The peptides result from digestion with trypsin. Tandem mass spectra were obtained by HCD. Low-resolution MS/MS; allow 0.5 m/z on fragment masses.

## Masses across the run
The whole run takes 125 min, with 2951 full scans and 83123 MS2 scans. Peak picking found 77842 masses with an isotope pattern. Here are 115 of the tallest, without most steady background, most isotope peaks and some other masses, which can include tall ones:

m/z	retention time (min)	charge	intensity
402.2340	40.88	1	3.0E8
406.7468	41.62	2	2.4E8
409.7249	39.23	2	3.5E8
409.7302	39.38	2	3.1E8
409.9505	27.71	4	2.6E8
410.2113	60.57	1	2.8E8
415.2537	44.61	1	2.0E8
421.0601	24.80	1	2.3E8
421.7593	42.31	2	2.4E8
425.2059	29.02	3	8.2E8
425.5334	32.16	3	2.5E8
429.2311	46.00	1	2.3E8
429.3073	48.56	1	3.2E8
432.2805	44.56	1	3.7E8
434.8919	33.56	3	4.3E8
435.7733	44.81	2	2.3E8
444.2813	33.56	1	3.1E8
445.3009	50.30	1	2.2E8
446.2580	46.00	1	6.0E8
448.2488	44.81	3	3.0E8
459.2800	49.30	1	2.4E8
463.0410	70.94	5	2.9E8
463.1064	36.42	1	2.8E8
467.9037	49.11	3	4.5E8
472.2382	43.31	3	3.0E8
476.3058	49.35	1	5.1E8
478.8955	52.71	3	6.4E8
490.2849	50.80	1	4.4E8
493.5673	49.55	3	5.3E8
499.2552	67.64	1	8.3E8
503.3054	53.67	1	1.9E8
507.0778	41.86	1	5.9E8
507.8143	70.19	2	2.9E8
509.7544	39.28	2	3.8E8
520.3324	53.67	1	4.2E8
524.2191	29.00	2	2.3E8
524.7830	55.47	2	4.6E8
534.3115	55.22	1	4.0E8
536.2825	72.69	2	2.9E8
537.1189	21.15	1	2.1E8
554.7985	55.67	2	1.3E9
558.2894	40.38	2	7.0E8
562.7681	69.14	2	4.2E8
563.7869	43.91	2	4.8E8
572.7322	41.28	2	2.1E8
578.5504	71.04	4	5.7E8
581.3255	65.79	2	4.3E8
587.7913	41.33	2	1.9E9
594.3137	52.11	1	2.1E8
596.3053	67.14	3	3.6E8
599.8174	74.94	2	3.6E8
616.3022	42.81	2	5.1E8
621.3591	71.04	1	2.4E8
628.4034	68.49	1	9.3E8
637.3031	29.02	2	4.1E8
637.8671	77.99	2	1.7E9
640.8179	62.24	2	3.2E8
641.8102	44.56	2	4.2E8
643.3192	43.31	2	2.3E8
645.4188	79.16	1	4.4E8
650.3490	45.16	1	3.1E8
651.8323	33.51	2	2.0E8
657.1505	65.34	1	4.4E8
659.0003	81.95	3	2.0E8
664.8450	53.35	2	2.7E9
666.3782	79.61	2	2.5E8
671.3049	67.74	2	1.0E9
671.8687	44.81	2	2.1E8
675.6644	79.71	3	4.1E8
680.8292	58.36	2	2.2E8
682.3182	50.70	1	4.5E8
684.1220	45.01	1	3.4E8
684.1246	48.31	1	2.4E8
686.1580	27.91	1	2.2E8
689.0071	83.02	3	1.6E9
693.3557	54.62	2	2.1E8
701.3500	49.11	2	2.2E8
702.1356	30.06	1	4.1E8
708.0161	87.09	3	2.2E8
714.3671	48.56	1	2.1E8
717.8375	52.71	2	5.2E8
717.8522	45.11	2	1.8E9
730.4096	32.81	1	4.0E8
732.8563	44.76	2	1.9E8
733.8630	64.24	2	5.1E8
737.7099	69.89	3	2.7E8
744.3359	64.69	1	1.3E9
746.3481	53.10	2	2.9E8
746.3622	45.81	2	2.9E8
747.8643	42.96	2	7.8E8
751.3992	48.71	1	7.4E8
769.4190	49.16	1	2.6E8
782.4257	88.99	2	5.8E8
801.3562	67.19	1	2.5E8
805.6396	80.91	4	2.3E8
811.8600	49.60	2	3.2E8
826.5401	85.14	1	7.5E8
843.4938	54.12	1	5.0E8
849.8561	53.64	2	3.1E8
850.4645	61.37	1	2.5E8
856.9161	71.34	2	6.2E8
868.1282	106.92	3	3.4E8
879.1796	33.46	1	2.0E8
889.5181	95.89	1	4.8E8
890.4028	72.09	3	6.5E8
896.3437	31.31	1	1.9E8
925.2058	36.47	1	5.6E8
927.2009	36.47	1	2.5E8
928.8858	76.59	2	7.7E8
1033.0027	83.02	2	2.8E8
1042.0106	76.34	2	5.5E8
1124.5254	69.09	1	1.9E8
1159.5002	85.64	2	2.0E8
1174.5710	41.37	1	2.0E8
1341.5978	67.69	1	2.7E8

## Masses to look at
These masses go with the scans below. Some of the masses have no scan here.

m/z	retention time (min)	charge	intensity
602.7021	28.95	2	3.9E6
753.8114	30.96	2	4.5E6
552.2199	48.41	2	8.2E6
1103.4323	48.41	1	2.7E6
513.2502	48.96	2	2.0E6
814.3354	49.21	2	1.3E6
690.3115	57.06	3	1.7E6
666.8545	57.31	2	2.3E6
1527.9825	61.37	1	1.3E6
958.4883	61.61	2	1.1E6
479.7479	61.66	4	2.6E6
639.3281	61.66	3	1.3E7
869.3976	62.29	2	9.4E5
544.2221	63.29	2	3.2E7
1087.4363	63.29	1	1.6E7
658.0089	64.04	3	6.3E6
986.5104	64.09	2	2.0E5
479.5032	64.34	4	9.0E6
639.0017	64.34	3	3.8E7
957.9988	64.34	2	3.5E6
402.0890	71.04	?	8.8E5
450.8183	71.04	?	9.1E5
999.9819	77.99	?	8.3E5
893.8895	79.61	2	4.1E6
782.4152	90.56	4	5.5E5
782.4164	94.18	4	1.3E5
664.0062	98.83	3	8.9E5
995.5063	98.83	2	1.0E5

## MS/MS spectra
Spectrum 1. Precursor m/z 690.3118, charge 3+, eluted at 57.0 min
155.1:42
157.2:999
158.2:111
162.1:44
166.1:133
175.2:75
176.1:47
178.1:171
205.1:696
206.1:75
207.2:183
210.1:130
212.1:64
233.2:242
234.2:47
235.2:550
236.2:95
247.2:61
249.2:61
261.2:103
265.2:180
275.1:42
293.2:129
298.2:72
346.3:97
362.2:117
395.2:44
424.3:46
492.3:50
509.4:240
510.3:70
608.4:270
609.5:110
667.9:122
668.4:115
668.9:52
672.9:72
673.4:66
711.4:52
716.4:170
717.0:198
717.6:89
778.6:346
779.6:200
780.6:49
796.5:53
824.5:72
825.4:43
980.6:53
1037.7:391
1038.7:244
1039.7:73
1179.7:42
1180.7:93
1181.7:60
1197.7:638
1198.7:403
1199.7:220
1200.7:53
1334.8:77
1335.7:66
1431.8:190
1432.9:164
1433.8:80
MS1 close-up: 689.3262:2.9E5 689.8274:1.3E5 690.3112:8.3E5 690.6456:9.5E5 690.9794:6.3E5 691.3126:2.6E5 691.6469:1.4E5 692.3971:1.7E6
Peptide call: TMEYLPHC(+57.02)GSDGIVYGNR - tentative, 50% / TMEYIPHC(+57.02)GSDGIVYGNR - tentative, 50%
Fragment ions under the best match: 175.2 y1, 346.3 y3, 509.4 y4, 608.4 y5, 778.6 y7, 980.6 y9, 1037.7 y10, 1197.7 y11, 1334.8 y12, 667.9 y12^2+, 1431.8 y13, 716.4 y13^2+, 233.2 b2, 362.2 b3, 157.2 y1-H2O, 492.3 y4-NH3, 1179.7 y11-H2O, 1180.7 y11-NH3, 205.1 a2, 510.3 y4 iso1, 609.5 y5 iso1, 779.6 y7 iso1, 1038.7 y10 iso1, 1181.7 y11-NH3 iso1, 1198.7 y11 iso1, 1335.7 y12 iso1, 1432.9 y13 iso1

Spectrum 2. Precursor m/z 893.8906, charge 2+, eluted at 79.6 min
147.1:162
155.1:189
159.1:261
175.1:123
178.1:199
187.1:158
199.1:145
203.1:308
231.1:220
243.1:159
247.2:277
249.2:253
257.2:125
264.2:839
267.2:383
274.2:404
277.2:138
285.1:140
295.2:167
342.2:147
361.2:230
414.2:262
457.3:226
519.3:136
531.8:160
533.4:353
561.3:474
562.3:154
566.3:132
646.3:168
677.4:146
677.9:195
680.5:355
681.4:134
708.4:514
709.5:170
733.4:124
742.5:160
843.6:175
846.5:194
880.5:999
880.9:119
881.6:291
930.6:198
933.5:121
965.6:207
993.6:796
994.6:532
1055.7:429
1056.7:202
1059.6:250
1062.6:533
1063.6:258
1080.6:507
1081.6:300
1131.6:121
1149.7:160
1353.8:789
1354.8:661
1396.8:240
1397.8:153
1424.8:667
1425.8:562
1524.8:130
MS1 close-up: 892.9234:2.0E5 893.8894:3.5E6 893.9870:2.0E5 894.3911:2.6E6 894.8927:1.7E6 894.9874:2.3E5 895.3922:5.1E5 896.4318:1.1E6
Peptide call: FFEHFGDLSSADAVMN - confident, 99%
Fragment ions: 264.2 y2, 295.2 b2, 561.3 b4, 708.4 b5, 880.5 b7, 993.6 b8, 1080.6 b9, 1353.8 b12, 677.4 b12^2+, 1424.8 b13, 247.2 y2-NH3, 1149.7 b10-H2O, 267.2 a2, 533.4 a4, 680.5 a5, 965.6 a8, 1062.6 b9-H2O or y11-NH3, 562.3 b4 iso1, 709.5 b5 iso1, 994.6 b8 iso1, 1081.6 b9 iso1, 1354.8 b12 iso1, 1425.8 b13 iso1

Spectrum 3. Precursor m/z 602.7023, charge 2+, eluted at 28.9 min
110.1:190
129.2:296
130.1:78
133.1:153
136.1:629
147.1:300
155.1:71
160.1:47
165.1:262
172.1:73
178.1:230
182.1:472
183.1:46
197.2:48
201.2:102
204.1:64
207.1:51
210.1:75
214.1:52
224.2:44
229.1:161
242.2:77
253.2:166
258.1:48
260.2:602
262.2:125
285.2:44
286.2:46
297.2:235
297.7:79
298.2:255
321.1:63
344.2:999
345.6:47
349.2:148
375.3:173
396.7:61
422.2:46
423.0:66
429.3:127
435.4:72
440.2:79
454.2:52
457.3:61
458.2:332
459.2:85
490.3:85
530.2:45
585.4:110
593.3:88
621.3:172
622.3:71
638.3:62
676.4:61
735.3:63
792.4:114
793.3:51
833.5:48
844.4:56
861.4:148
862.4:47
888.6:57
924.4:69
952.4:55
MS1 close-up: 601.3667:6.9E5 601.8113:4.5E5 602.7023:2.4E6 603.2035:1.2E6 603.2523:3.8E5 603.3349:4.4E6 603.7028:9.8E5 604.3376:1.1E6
Peptide call: HC(+57.02)C(+57.02)YNGC(+57.02)AY - confident, 99%
Fragment ions: 182.1 y1, 253.2 y2, 298.2 b2, 458.2 b3, 621.3 b4, 735.3 b5, 792.4 b6, 952.4 b7, 165.1 y1-NH3, 440.2 b3-H2O, 924.4 a7, 136.1 immonium Y, 459.2 b3 iso1, 622.3 b4 iso1, 793.3 b6 iso1

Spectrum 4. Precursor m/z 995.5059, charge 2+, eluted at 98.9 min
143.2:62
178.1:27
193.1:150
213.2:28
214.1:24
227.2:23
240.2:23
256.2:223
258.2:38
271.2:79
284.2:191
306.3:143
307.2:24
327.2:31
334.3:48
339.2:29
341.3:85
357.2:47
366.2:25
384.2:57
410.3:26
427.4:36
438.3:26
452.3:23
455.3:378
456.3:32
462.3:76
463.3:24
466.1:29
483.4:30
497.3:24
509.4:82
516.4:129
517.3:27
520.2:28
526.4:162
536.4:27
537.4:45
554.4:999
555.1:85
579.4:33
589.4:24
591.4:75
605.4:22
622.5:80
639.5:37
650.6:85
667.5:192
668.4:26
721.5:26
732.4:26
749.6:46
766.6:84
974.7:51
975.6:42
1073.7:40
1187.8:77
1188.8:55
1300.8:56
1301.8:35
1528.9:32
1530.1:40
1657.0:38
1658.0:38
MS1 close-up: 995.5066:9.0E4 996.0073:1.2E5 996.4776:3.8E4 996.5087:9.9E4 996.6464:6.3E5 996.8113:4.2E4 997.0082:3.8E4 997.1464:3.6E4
Peptide call: (+57.02)-YLQEVINVLETDGHFR - leaning, 75% / other - doubtful, 25%
Fragment ions: 516.4 y4, 732.4 y6, 974.7 y8, 1073.7 y9, 537.4 y9^2+, 1187.8 y10, 1300.8 y11, 1528.9 y13, 1657.0 y14, 334.3 b2, 462.3 b3, 591.4 b4, 193.1 a1, 306.3 a2, 463.3 b3 iso1, 517.3 y4 iso1, 1188.8 y10 iso1, 1301.8 y11 iso1, 1658.0 y14 iso1

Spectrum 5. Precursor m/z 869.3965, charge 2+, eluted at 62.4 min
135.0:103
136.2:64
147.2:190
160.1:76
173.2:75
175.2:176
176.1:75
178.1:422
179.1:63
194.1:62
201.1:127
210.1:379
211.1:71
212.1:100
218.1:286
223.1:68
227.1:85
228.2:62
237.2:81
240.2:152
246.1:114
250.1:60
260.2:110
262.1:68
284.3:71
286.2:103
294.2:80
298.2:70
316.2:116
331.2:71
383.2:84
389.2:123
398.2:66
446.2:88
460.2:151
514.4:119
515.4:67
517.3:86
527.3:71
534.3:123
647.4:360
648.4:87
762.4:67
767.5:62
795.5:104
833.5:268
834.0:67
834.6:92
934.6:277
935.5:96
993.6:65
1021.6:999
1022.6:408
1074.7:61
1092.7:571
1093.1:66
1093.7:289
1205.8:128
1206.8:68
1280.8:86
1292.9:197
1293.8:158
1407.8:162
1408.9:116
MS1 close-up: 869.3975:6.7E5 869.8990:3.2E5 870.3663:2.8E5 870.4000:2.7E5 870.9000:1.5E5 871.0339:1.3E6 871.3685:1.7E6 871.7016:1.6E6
Peptide call: GC(+57.02)LDSLASTADIC(+57.02)QAR - confident, 99%
Fragment ions: 175.2 y1, 246.1 y2, 534.3 y4, 647.4 y5, 762.4 y6, 833.5 y7, 934.6 y8, 1021.6 y9, 1092.7 y10, 1205.8 y11, 1292.9 y12, 1407.8 y13, 218.1 b2, 331.2 b3, 446.2 b4, 517.3 y4-NH3, 1074.7 y10-H2O, 648.4 y5 iso1, 935.5 y8 iso1, 1022.6 y9 iso1, 1206.8 y11 iso1, 1293.8 y12 iso1, 1408.9 y13 iso1

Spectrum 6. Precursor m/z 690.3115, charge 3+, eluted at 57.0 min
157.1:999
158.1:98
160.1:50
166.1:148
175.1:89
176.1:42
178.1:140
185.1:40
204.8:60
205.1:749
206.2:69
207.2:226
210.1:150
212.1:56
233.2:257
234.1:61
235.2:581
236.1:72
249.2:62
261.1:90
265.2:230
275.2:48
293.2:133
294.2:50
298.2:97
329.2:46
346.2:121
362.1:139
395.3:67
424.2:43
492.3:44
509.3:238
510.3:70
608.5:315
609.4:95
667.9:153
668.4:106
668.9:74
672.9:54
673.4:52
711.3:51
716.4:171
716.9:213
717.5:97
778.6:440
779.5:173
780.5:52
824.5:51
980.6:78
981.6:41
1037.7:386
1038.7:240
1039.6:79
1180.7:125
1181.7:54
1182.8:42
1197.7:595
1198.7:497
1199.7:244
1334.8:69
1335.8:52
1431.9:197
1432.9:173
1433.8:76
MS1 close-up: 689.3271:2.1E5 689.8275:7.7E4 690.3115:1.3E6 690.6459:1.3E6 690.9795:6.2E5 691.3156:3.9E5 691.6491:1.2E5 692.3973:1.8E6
Peptide call: TMEYLPHC(+57.02)GSDGIVYGNR - tentative, 50% / TMEYIPHC(+57.02)GSDGIVYGNR - tentative, 50%
Fragment ions under the best match: 175.1 y1, 346.2 y3, 509.3 y4, 608.5 y5, 778.6 y7, 980.6 y9, 1037.7 y10, 1197.7 y11, 1334.8 y12, 667.9 y12^2+, 1431.9 y13, 716.4 y13^2+, 233.2 b2, 362.1 b3, 157.1 y1-H2O, 329.2 y3-NH3, 492.3 y4-NH3, 1180.7 y11-NH3, 205.1 a2, 510.3 y4 iso1, 609.4 y5 iso1, 779.5 y7 iso1, 981.6 y9 iso1, 1038.7 y10 iso1, 1181.7 y11-NH3 iso1, 1198.7 y11 iso1, 1335.8 y12 iso1, 1432.9 y13 iso1

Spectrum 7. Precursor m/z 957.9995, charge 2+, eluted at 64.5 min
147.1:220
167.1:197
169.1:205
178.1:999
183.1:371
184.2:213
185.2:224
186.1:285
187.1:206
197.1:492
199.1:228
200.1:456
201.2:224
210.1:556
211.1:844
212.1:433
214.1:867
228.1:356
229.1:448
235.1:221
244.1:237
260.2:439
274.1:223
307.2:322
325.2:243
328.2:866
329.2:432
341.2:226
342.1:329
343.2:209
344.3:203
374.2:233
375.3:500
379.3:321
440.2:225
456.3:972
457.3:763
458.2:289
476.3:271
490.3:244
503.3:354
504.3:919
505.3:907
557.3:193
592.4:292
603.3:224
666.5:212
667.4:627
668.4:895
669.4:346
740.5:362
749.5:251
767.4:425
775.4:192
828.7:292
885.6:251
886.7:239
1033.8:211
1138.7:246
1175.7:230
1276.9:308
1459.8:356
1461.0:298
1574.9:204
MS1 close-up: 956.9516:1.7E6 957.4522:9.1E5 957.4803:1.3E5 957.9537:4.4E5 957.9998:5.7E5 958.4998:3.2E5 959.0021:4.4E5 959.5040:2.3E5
Peptide call: KVLDSFSNGVQHLDDLK - confident, 99%
Fragment ions: 147.1 y1, 260.2 y2, 375.3 y3, 490.3 y4, 603.3 y5, 740.5 y6, 1138.7 y10, 1459.8 y13, 1574.9 y14, 228.1 b2, 341.2 b3, 456.3 b4, 1175.7 b11, 828.7 b15^2+, 211.1 b2-NH3, 200.1 a2, 749.5 a7, 1461.0 y13 iso1

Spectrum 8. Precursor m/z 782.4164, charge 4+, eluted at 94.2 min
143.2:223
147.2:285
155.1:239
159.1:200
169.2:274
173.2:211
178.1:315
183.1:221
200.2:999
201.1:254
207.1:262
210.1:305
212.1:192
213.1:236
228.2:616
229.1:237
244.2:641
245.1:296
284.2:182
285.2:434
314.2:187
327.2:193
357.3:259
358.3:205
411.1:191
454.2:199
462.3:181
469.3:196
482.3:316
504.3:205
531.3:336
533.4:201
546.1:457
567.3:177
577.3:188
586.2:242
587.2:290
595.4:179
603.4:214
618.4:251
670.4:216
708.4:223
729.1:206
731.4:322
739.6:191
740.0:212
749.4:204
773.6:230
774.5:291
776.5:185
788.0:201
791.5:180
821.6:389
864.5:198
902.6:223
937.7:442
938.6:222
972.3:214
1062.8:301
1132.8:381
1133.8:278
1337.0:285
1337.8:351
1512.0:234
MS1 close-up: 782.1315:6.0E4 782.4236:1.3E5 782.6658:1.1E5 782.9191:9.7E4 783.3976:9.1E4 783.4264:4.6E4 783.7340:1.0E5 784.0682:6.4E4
Peptide call: (+57.02)-LLSHSLLVTLAC(+57.02)HLPNDFTPAVHASLDK - doubtful, 20% / LLSH(+57.02)SLLVTLAC(+57.02)HLPNDFTPAVHASLDK - doubtful, 15% / other - leaning, 65%
Fragment ions under the best match: 147.2 y1, 462.3 y4, 533.4 y5, 670.4 y6, 937.7 y9, 469.3 y9^2+, 1512.0 y14, 284.2 b2, 595.4 b5, 708.4 b6, 821.6 b7, 603.4 b11^2+, 244.2 y2-H2O, 357.3 y3-H2O, 577.3 b5-H2O, 902.6 b8-H2O, 143.2 a1, 938.6 y9 iso1

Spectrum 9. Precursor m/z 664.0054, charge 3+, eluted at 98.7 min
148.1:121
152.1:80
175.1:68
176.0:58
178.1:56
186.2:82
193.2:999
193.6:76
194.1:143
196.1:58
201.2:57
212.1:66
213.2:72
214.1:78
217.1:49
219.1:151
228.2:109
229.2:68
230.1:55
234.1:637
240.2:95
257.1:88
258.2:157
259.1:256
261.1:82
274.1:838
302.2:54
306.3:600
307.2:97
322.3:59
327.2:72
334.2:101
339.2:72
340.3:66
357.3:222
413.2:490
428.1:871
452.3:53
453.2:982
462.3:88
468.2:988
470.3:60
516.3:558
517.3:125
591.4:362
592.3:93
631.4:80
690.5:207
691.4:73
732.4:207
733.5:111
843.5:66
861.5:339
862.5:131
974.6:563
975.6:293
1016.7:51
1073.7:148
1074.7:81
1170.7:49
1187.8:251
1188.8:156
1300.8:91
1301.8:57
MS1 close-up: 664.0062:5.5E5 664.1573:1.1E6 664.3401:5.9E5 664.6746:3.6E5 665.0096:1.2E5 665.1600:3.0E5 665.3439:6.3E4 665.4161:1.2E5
Peptide call: (+57.02)-YLQEVINVLETDGHFR - leaning, 75% / other - doubtful, 25%
Fragment ions: 175.1 y1, 322.3 y2, 516.3 y4, 259.1 y4^2+, 631.4 y5, 732.4 y6, 861.5 y7, 974.6 y8, 1073.7 y9, 1187.8 y10, 1300.8 y11, 334.2 b2, 462.3 b3, 591.4 b4, 690.5 b5, 1016.7 b8, 843.5 y7-H2O, 1170.7 y10-NH3, 193.2 a1, 306.3 a2, 517.3 y4 iso1, 592.3 b4 iso1, 691.4 b5 iso1, 733.5 y6 iso1, 862.5 y7 iso1, 975.6 y8 iso1, 1074.7 y9 iso1, 1188.8 y10 iso1, 1301.8 y11 iso1

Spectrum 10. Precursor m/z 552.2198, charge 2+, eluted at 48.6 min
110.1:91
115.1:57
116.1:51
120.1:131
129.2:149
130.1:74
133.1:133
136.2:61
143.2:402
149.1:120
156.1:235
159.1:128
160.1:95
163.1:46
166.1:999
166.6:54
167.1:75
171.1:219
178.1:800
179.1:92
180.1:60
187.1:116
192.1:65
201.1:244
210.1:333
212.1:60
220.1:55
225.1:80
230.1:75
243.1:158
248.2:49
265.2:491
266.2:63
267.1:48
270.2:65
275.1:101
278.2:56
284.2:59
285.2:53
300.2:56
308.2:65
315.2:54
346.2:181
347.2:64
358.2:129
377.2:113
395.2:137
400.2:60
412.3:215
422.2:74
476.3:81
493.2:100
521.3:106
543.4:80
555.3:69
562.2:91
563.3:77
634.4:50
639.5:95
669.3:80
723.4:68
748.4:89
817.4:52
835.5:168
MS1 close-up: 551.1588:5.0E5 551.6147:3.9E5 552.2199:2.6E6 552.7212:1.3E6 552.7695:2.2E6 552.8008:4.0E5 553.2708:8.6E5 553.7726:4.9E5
Peptide call: C(+57.02)SFC(+57.02)NAVVM(+15.99) - confident, 99%
Fragment ions: 166.1 y1, 265.2 y2, 248.2 b2, 395.2 b3, 555.3 b4, 669.3 b5, 346.2 y3-H2O, 230.1 b2-H2O, 377.2 b3-H2O, 723.4 b6-NH3, 133.1 a1, 220.1 a2, 543.4 parent-H2O^2+, 120.1 immonium F

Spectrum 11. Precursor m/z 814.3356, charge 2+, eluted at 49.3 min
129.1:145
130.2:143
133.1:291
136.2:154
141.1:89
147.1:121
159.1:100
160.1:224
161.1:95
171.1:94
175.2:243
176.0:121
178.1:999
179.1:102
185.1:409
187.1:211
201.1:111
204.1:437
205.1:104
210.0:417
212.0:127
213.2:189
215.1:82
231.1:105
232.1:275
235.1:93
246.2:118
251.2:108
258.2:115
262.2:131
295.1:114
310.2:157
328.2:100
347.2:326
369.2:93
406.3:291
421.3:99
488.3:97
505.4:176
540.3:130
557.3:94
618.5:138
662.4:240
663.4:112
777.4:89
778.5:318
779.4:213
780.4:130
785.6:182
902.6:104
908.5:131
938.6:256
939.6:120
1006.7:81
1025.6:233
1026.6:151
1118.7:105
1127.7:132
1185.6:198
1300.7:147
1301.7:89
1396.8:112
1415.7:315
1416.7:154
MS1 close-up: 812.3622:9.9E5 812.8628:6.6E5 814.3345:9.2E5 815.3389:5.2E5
Peptide call: VLDDC(+57.02)SC(+57.02)C(+57.02)LVC(+57.02)AR - confident, 99%
Fragment ions: 175.2 y1, 246.2 y2, 406.3 y3, 505.4 y4, 618.5 y5, 778.5 y6, 938.6 y7, 1025.6 y8, 1185.6 y9, 1300.7 y10, 1415.7 y11, 213.2 b2, 328.2 b3, 488.3 y4-NH3, 310.2 b3-H2O, 185.1 a2, 939.6 y7 iso1, 1026.6 y8 iso1, 1301.7 y10 iso1, 1416.7 y11 iso1

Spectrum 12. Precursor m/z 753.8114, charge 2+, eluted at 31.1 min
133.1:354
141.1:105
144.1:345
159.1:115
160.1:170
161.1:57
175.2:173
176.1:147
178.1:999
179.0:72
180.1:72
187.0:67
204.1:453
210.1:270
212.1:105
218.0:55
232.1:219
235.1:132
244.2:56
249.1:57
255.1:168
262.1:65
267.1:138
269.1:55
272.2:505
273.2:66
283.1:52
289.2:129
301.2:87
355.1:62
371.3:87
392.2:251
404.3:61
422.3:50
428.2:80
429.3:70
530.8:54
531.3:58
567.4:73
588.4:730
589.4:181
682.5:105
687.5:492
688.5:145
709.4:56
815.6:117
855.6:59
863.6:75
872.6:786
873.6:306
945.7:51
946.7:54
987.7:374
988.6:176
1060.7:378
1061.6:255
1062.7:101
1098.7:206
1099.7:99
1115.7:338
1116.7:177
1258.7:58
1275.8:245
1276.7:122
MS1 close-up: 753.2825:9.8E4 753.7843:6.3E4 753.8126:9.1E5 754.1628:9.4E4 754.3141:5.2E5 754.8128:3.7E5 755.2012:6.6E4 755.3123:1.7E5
Peptide call: C(+57.02)AC(+57.02)QDGQVGC(+57.02)VPR - fairly confident, 90%
Fragment ions: 175.2 y1, 272.2 y2, 371.3 y3, 531.3 y4, 588.4 y5, 687.5 y6, 815.6 y7, 872.6 y8, 987.7 y9, 1115.7 y10, 1275.8 y11, 232.1 b2, 392.2 b3, 255.1 y2-NH3, 855.6 y8-NH3, 1098.7 y10-NH3, 1258.7 y11-NH3, 133.1 a1, 204.1 a2, 589.4 y5 iso1, 688.5 y6 iso1, 873.6 y8 iso1, 988.6 y9 iso1, 1099.7 y10-NH3 iso1, 1116.7 y10 iso1, 1276.7 y11 iso1

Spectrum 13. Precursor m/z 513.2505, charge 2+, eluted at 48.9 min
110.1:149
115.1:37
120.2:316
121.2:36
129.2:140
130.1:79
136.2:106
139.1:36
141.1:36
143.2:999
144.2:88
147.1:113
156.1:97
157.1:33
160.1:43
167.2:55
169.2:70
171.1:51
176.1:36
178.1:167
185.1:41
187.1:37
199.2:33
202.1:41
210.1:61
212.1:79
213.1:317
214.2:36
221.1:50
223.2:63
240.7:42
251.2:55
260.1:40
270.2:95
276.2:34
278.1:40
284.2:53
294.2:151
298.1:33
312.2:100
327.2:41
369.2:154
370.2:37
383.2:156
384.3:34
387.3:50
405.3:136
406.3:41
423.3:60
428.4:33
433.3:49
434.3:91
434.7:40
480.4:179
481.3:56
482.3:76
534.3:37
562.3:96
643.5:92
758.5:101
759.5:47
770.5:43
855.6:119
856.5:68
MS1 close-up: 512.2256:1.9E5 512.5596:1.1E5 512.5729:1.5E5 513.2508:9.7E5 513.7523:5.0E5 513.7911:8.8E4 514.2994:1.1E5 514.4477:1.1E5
Peptide call: no reliable match

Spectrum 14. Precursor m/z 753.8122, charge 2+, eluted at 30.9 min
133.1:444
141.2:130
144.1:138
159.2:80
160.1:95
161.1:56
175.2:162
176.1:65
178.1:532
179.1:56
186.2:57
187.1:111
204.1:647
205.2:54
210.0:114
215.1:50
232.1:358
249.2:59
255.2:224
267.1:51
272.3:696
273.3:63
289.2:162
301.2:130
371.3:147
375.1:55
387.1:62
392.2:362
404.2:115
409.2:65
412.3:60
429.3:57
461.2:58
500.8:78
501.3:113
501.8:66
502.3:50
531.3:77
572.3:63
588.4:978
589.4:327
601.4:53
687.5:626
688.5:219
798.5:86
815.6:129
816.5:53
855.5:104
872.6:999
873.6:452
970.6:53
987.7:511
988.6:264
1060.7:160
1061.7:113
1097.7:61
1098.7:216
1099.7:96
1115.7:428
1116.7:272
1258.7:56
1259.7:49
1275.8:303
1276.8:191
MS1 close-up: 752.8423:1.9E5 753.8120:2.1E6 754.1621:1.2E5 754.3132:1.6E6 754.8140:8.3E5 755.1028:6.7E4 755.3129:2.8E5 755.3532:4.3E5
Same precursor as scan 12 and at about the same time. The peaks in common include scan 12's y4, y5, y6, y7, y8, y9, y10 and y11.
Peptide call: C(+57.02)AC(+57.02)QDGQVGC(+57.02)VPR - confident, 99%
Fragment ions: 175.2 y1, 272.3 y2, 371.3 y3, 531.3 y4, 588.4 y5, 687.5 y6, 815.6 y7, 872.6 y8, 987.7 y9, 1115.7 y10, 1275.8 y11, 232.1 b2, 392.2 b3, 255.2 y2-NH3, 798.5 y7-NH3, 855.5 y8-NH3, 970.6 y9-NH3, 1097.7 y10-H2O, 1098.7 y10-NH3, 1258.7 y11-NH3, 133.1 a1, 204.1 a2, 589.4 y5 iso1, 688.5 y6 iso1, 816.5 y7 iso1, 873.6 y8 iso1, 988.6 y9 iso1, 1099.7 y10-NH3 iso1, 1116.7 y10 iso1, 1259.7 y11-NH3 iso1, 1276.8 y11 iso1

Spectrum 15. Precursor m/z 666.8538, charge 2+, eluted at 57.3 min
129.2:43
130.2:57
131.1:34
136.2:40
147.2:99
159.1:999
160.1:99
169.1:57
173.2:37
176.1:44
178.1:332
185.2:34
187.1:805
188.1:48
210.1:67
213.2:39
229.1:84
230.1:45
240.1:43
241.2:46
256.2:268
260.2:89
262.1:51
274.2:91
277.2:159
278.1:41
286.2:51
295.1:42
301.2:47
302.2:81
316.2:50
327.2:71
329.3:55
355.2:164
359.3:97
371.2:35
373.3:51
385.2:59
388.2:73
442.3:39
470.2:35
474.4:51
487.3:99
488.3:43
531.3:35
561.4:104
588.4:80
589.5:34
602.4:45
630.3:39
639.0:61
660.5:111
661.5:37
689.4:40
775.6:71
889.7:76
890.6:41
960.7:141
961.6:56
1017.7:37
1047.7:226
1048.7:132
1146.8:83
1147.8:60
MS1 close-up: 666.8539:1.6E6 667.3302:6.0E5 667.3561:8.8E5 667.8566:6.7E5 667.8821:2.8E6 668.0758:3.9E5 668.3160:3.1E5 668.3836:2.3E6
Peptide call: SVVSANDVSDVIK - confident, 99%
Fragment ions: 147.2 y1, 260.2 y2, 359.3 y3, 474.4 y4, 561.4 y5, 660.5 y6, 775.6 y7, 889.7 y8, 960.7 y9, 1047.7 y10, 1146.8 y11, 187.1 b2, 286.2 b3, 373.3 b4, 129.2 y1-H2O, 130.2 y1-NH3, 169.1 b2-H2O, 355.2 b4-H2O, 159.1 a2, 661.5 y6 iso1, 890.6 y8 iso1, 961.6 y9 iso1, 1048.7 y10 iso1, 1147.8 y11 iso1

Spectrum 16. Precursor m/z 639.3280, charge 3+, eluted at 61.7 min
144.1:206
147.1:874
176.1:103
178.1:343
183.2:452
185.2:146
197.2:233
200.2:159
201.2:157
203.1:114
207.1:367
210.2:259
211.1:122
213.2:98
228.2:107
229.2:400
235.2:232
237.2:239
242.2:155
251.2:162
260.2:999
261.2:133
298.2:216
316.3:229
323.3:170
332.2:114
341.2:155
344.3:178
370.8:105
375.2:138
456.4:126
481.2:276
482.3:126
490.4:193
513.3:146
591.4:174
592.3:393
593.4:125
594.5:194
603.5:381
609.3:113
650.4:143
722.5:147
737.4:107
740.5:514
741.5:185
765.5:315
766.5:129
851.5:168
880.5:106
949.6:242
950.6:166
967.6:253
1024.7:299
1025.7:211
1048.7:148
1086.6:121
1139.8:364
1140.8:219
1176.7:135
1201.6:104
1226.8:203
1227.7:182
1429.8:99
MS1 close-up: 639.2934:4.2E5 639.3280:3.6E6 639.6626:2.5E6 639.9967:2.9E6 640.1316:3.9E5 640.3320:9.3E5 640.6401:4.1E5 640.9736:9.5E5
Against scan 7, this peptide measures about 0.98 Da heavier. Shared peaks include scan 7's b4, y1, y2, y4, y5 and y6.
Peptide call: KVLDSFSN(+0.98)GVQHLDDLK - fairly confident, 85% / other - doubtful, 15%
Fragment ions: 147.1 y1, 260.2 y2, 490.4 y4, 603.5 y5, 740.5 y6, 967.6 y8, 1024.7 y9, 1139.8 y10, 1226.8 y11, 456.4 b4, 949.6 b9, 1048.7 b10, 1176.7 b11, 851.5 y7-NH3, 323.3 b3-H2O or y8^3+, 741.5 y6 iso1, 950.6 b9 iso1, 1025.7 y9 iso1, 1140.8 y10 iso1, 1227.7 y11 iso1

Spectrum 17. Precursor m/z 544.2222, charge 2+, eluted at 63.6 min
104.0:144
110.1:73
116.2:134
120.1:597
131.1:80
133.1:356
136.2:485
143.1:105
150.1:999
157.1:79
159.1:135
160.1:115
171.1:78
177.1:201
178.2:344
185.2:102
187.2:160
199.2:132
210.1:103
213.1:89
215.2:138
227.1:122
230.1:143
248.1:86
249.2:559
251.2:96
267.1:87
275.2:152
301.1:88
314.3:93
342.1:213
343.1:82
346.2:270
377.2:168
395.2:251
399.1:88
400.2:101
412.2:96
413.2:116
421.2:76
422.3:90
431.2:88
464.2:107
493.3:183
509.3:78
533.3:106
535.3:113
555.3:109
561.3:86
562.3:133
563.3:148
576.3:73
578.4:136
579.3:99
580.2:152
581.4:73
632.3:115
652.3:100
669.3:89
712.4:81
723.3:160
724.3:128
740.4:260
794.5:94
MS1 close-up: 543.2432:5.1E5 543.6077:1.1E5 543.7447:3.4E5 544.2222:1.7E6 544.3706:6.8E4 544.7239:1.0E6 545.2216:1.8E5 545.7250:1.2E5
Relative to scan 10, the neutral mass is about 16.00 Da lighter. The peaks in common include scan 10's b2, b3, b4 and b5. Moved by the same mass: scan 10's y1 to 150.1, y2 to 249.2.
Peptide call: C(+57.02)SFC(+57.02)NAVVM - confident, 99%
Fragment ions: 150.1 y1, 249.2 y2, 533.3 y5, 248.1 b2, 395.2 b3, 555.3 b4, 669.3 b5, 740.4 b6, 230.1 b2-H2O, 377.2 b3-H2O, 652.3 b5-NH3, 723.3 b6-NH3, 133.1 a1, 535.3 parent-H2O^2+, 104.0 immonium M, 120.1 immonium F

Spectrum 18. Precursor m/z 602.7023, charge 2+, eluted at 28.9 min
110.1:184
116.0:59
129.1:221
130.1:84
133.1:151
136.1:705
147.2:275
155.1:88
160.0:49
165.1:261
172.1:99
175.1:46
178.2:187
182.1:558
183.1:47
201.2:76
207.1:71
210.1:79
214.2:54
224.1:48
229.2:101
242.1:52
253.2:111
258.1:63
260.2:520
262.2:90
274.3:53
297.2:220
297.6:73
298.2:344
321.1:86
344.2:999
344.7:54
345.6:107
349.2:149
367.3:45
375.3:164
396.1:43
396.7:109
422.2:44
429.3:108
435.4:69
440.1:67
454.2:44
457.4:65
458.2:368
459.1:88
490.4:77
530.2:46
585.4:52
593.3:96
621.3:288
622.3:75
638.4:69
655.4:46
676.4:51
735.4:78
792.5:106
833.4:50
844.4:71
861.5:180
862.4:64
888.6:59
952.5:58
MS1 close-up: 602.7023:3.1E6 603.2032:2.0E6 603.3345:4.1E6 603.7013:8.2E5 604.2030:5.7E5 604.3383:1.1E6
The same precursor as scan 3 and at about the same time. The peaks in common include that scan's b2, b3, b4, b5, b6, b7, y1 and y2.
Peptide call: HC(+57.02)C(+57.02)YNGC(+57.02)AY - confident, 99%
Fragment ions: 182.1 y1, 253.2 y2, 298.2 b2, 458.2 b3, 621.3 b4, 735.4 b5, 792.5 b6, 396.7 b6^2+, 952.5 b7, 593.3 a4, 136.1 immonium Y, 459.1 b3 iso1, 622.3 b4 iso1

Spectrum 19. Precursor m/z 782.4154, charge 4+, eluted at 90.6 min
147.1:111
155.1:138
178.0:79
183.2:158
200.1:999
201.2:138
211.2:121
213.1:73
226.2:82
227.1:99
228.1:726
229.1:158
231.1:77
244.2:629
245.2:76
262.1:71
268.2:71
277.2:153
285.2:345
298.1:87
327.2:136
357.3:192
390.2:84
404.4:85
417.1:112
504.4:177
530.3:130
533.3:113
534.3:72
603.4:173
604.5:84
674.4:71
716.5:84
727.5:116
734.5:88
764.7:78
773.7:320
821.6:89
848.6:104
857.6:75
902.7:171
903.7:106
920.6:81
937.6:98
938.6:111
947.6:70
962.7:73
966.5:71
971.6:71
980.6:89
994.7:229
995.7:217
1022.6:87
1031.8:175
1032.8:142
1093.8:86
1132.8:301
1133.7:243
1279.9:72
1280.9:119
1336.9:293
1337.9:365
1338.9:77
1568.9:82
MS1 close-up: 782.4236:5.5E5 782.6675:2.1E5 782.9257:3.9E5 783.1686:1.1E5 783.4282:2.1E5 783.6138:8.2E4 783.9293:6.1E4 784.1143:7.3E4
Peptide call: no confident match

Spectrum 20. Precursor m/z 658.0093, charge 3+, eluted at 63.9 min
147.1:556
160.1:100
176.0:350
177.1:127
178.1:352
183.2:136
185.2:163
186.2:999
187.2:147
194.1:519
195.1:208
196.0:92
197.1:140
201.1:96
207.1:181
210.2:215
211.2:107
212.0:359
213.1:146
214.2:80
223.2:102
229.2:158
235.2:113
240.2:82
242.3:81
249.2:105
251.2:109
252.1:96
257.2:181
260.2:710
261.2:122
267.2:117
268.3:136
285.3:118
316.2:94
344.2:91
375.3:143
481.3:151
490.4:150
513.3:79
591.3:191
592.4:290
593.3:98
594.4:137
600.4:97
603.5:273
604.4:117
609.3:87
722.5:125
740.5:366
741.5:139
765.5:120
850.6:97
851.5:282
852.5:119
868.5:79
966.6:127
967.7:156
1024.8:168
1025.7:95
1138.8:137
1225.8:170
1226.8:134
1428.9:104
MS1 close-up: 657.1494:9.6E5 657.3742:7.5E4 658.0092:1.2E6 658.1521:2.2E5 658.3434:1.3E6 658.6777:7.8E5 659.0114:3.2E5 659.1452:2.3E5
Against scan 7, the neutral mass is about 57.02 Da heavier. Shared peaks include scan 7's y1, y2, y3, y4, y5, y6 and y10. Shifted by that mass: that scan's b2 to 285.3, b4 to 513.3.
Peptide call: (+57.02)-KVLDSFSNGVQHLDDLK - fairly confident, 85% / other - doubtful, 15%
Fragment ions: 147.1 y1, 260.2 y2, 375.3 y3, 490.4 y4, 603.5 y5, 740.5 y6, 868.5 y7, 967.7 y8, 1024.8 y9, 1138.8 y10, 1225.8 y11, 186.2 b1, 285.3 b2, 513.3 b4, 600.4 b5, 242.3 y2-H2O, 722.5 y6-H2O, 850.6 y7-H2O, 851.5 y7-NH3, 267.2 b2-H2O, 268.3 b2-NH3, 257.2 a2 or b4^2+, 604.4 y5 iso1, 741.5 y6 iso1, 852.5 y7-NH3 iso1, 1025.7 y9 iso1, 1226.8 y11 iso1

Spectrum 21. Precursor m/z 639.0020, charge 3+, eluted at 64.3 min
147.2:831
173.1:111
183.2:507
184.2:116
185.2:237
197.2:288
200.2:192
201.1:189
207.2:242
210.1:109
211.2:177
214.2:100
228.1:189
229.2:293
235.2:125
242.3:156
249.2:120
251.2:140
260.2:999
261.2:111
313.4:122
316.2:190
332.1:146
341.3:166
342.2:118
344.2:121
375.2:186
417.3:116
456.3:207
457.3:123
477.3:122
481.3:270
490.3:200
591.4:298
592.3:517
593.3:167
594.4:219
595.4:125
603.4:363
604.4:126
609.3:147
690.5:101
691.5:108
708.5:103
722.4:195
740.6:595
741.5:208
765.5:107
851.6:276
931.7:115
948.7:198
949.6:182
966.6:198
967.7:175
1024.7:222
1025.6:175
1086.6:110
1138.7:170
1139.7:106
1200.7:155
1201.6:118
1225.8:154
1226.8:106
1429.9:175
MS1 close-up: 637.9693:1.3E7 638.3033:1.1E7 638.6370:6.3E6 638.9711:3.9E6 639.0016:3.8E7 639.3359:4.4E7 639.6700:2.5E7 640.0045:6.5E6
Same neutral mass as scan 7, in a different charge state and at about the same time. Recurring here: that scan's b4, y1, y2, y3, y4, y5, y6 and y10.
Peptide call: KVLDSFSNGVQHLDDLK - confident, 99%
Fragment ions: 147.2 y1, 260.2 y2, 375.2 y3, 490.3 y4, 603.4 y5, 740.6 y6, 1024.7 y9, 1138.7 y10, 1225.8 y11, 228.1 b2, 341.3 b3, 456.3 b4, 690.5 b6, 948.7 b9, 242.3 y2-H2O, 722.4 y6-H2O, 851.6 y7-NH3, 211.2 b2-NH3, 200.2 a2, 313.4 a3, 604.4 y5 iso1, 741.5 y6 iso1, 1025.6 y9 iso1, 1139.7 y10 iso1, 1226.8 y11 iso1

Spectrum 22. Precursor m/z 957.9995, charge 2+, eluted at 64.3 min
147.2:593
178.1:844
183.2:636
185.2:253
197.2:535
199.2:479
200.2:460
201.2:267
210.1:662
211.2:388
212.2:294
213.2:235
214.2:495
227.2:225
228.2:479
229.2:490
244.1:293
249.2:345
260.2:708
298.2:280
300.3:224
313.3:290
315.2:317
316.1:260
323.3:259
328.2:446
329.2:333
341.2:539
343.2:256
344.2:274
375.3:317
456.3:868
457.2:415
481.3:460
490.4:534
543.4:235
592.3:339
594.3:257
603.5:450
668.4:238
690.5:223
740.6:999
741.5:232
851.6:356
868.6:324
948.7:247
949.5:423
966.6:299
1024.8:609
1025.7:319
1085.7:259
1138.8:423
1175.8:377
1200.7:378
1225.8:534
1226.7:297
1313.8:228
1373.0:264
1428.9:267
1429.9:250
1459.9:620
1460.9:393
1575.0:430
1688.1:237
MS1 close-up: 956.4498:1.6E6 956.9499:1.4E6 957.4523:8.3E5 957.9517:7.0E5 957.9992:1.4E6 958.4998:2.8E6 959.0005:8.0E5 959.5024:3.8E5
The same precursor as scan 7 and at about the same time. The peaks in common include scan 7's y2, y3, y4, y5, y6, y10, y13 and y14.
Peptide call: KVLDSFSNGVQHLDDLK - confident, 99%
Fragment ions: 147.2 y1, 260.2 y2, 375.3 y3, 490.4 y4, 603.5 y5, 740.6 y6, 868.6 y7, 1024.8 y9, 1138.8 y10, 1225.8 y11, 1373.0 y12, 1459.9 y13, 1575.0 y14, 1688.1 y15, 228.2 b2, 341.2 b3, 456.3 b4, 543.4 b5, 690.5 b6, 948.7 b9, 1175.8 b11, 323.3 b3-H2O, 313.3 a3, 741.5 y6 iso1, 1025.7 y9 iso1, 1226.7 y11 iso1, 1460.9 y13 iso1

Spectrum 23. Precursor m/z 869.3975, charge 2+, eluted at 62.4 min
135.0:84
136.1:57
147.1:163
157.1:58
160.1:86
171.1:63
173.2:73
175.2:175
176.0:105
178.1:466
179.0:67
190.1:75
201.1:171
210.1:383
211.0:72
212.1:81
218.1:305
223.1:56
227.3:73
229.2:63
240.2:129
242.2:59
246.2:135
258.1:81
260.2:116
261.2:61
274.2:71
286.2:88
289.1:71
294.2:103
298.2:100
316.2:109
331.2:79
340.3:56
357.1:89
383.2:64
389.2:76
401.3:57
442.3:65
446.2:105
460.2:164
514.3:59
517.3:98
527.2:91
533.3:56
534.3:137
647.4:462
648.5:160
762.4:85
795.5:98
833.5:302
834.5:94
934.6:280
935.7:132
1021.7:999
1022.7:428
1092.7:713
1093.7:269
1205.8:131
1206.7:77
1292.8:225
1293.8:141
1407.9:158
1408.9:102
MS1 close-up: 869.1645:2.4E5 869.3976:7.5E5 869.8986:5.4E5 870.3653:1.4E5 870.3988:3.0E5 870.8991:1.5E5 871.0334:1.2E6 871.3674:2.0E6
Same precursor as scan 5 and at about the same time. Recurring here: scan 5's y6, y7, y8, y9, y10, y11, y12 and y13.
Peptide call: GC(+57.02)LDSLASTADIC(+57.02)QAR - confident, 99%
Fragment ions: 175.2 y1, 246.2 y2, 534.3 y4, 647.4 y5, 762.4 y6, 833.5 y7, 934.6 y8, 1021.7 y9, 1092.7 y10, 1205.8 y11, 1292.8 y12, 1407.9 y13, 218.1 b2, 331.2 b3, 446.2 b4, 533.3 b5, 157.1 y1-H2O, 229.2 y2-NH3, 517.3 y4-NH3, 190.1 a2, 648.5 y5 iso1, 834.5 y7 iso1, 935.7 y8 iso1, 1022.7 y9 iso1, 1093.7 y10 iso1, 1206.7 y11 iso1, 1293.8 y12 iso1, 1408.9 y13 iso1

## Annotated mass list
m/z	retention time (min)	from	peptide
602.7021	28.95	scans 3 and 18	HC(+57.02)C(+57.02)YNGC(+57.02)AY
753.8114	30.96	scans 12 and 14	C(+57.02)AC(+57.02)QDGQVGC(+57.02)VPR
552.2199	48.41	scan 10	C(+57.02)SFC(+57.02)NAVVM(+15.99)
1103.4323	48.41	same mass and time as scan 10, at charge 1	C(+57.02)SFC(+57.02)NAVVM(+15.99)
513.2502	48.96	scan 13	unknown
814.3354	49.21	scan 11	VLDDC(+57.02)SC(+57.02)C(+57.02)LVC(+57.02)AR
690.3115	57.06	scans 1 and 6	TMEYLPHC(+57.02)GSDGIVYGNR (I or L uncertain)
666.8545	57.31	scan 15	SVVSANDVSDVIK
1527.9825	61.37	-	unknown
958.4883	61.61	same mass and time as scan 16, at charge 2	KVLDSFSN(+0.98)GVQHLDDLK
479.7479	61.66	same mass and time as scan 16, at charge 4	KVLDSFSN(+0.98)GVQHLDDLK
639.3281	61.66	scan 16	KVLDSFSN(+0.98)GVQHLDDLK
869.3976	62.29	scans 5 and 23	GC(+57.02)LDSLASTADIC(+57.02)QAR
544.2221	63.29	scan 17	C(+57.02)SFC(+57.02)NAVVM
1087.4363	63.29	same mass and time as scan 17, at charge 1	C(+57.02)SFC(+57.02)NAVVM
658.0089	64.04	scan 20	(+57.02)-KVLDSFSNGVQHLDDLK
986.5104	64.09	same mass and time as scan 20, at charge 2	(+57.02)-KVLDSFSNGVQHLDDLK
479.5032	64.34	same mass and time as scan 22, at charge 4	KVLDSFSNGVQHLDDLK
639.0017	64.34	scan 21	KVLDSFSNGVQHLDDLK
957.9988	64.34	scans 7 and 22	KVLDSFSNGVQHLDDLK
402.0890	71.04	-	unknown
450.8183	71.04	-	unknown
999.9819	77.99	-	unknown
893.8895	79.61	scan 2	FFEHFGDLSSADAVMN
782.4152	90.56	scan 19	unknown
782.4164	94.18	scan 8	(+57.02)-LLSHSLLVTLAC(+57.02)HLPNDFTPAVHASLDK (only a guess)
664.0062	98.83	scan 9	(+57.02)-YLQEVINVLETDGHFR (uncertain)
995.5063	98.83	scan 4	(+57.02)-YLQEVINVLETDGHFR (uncertain)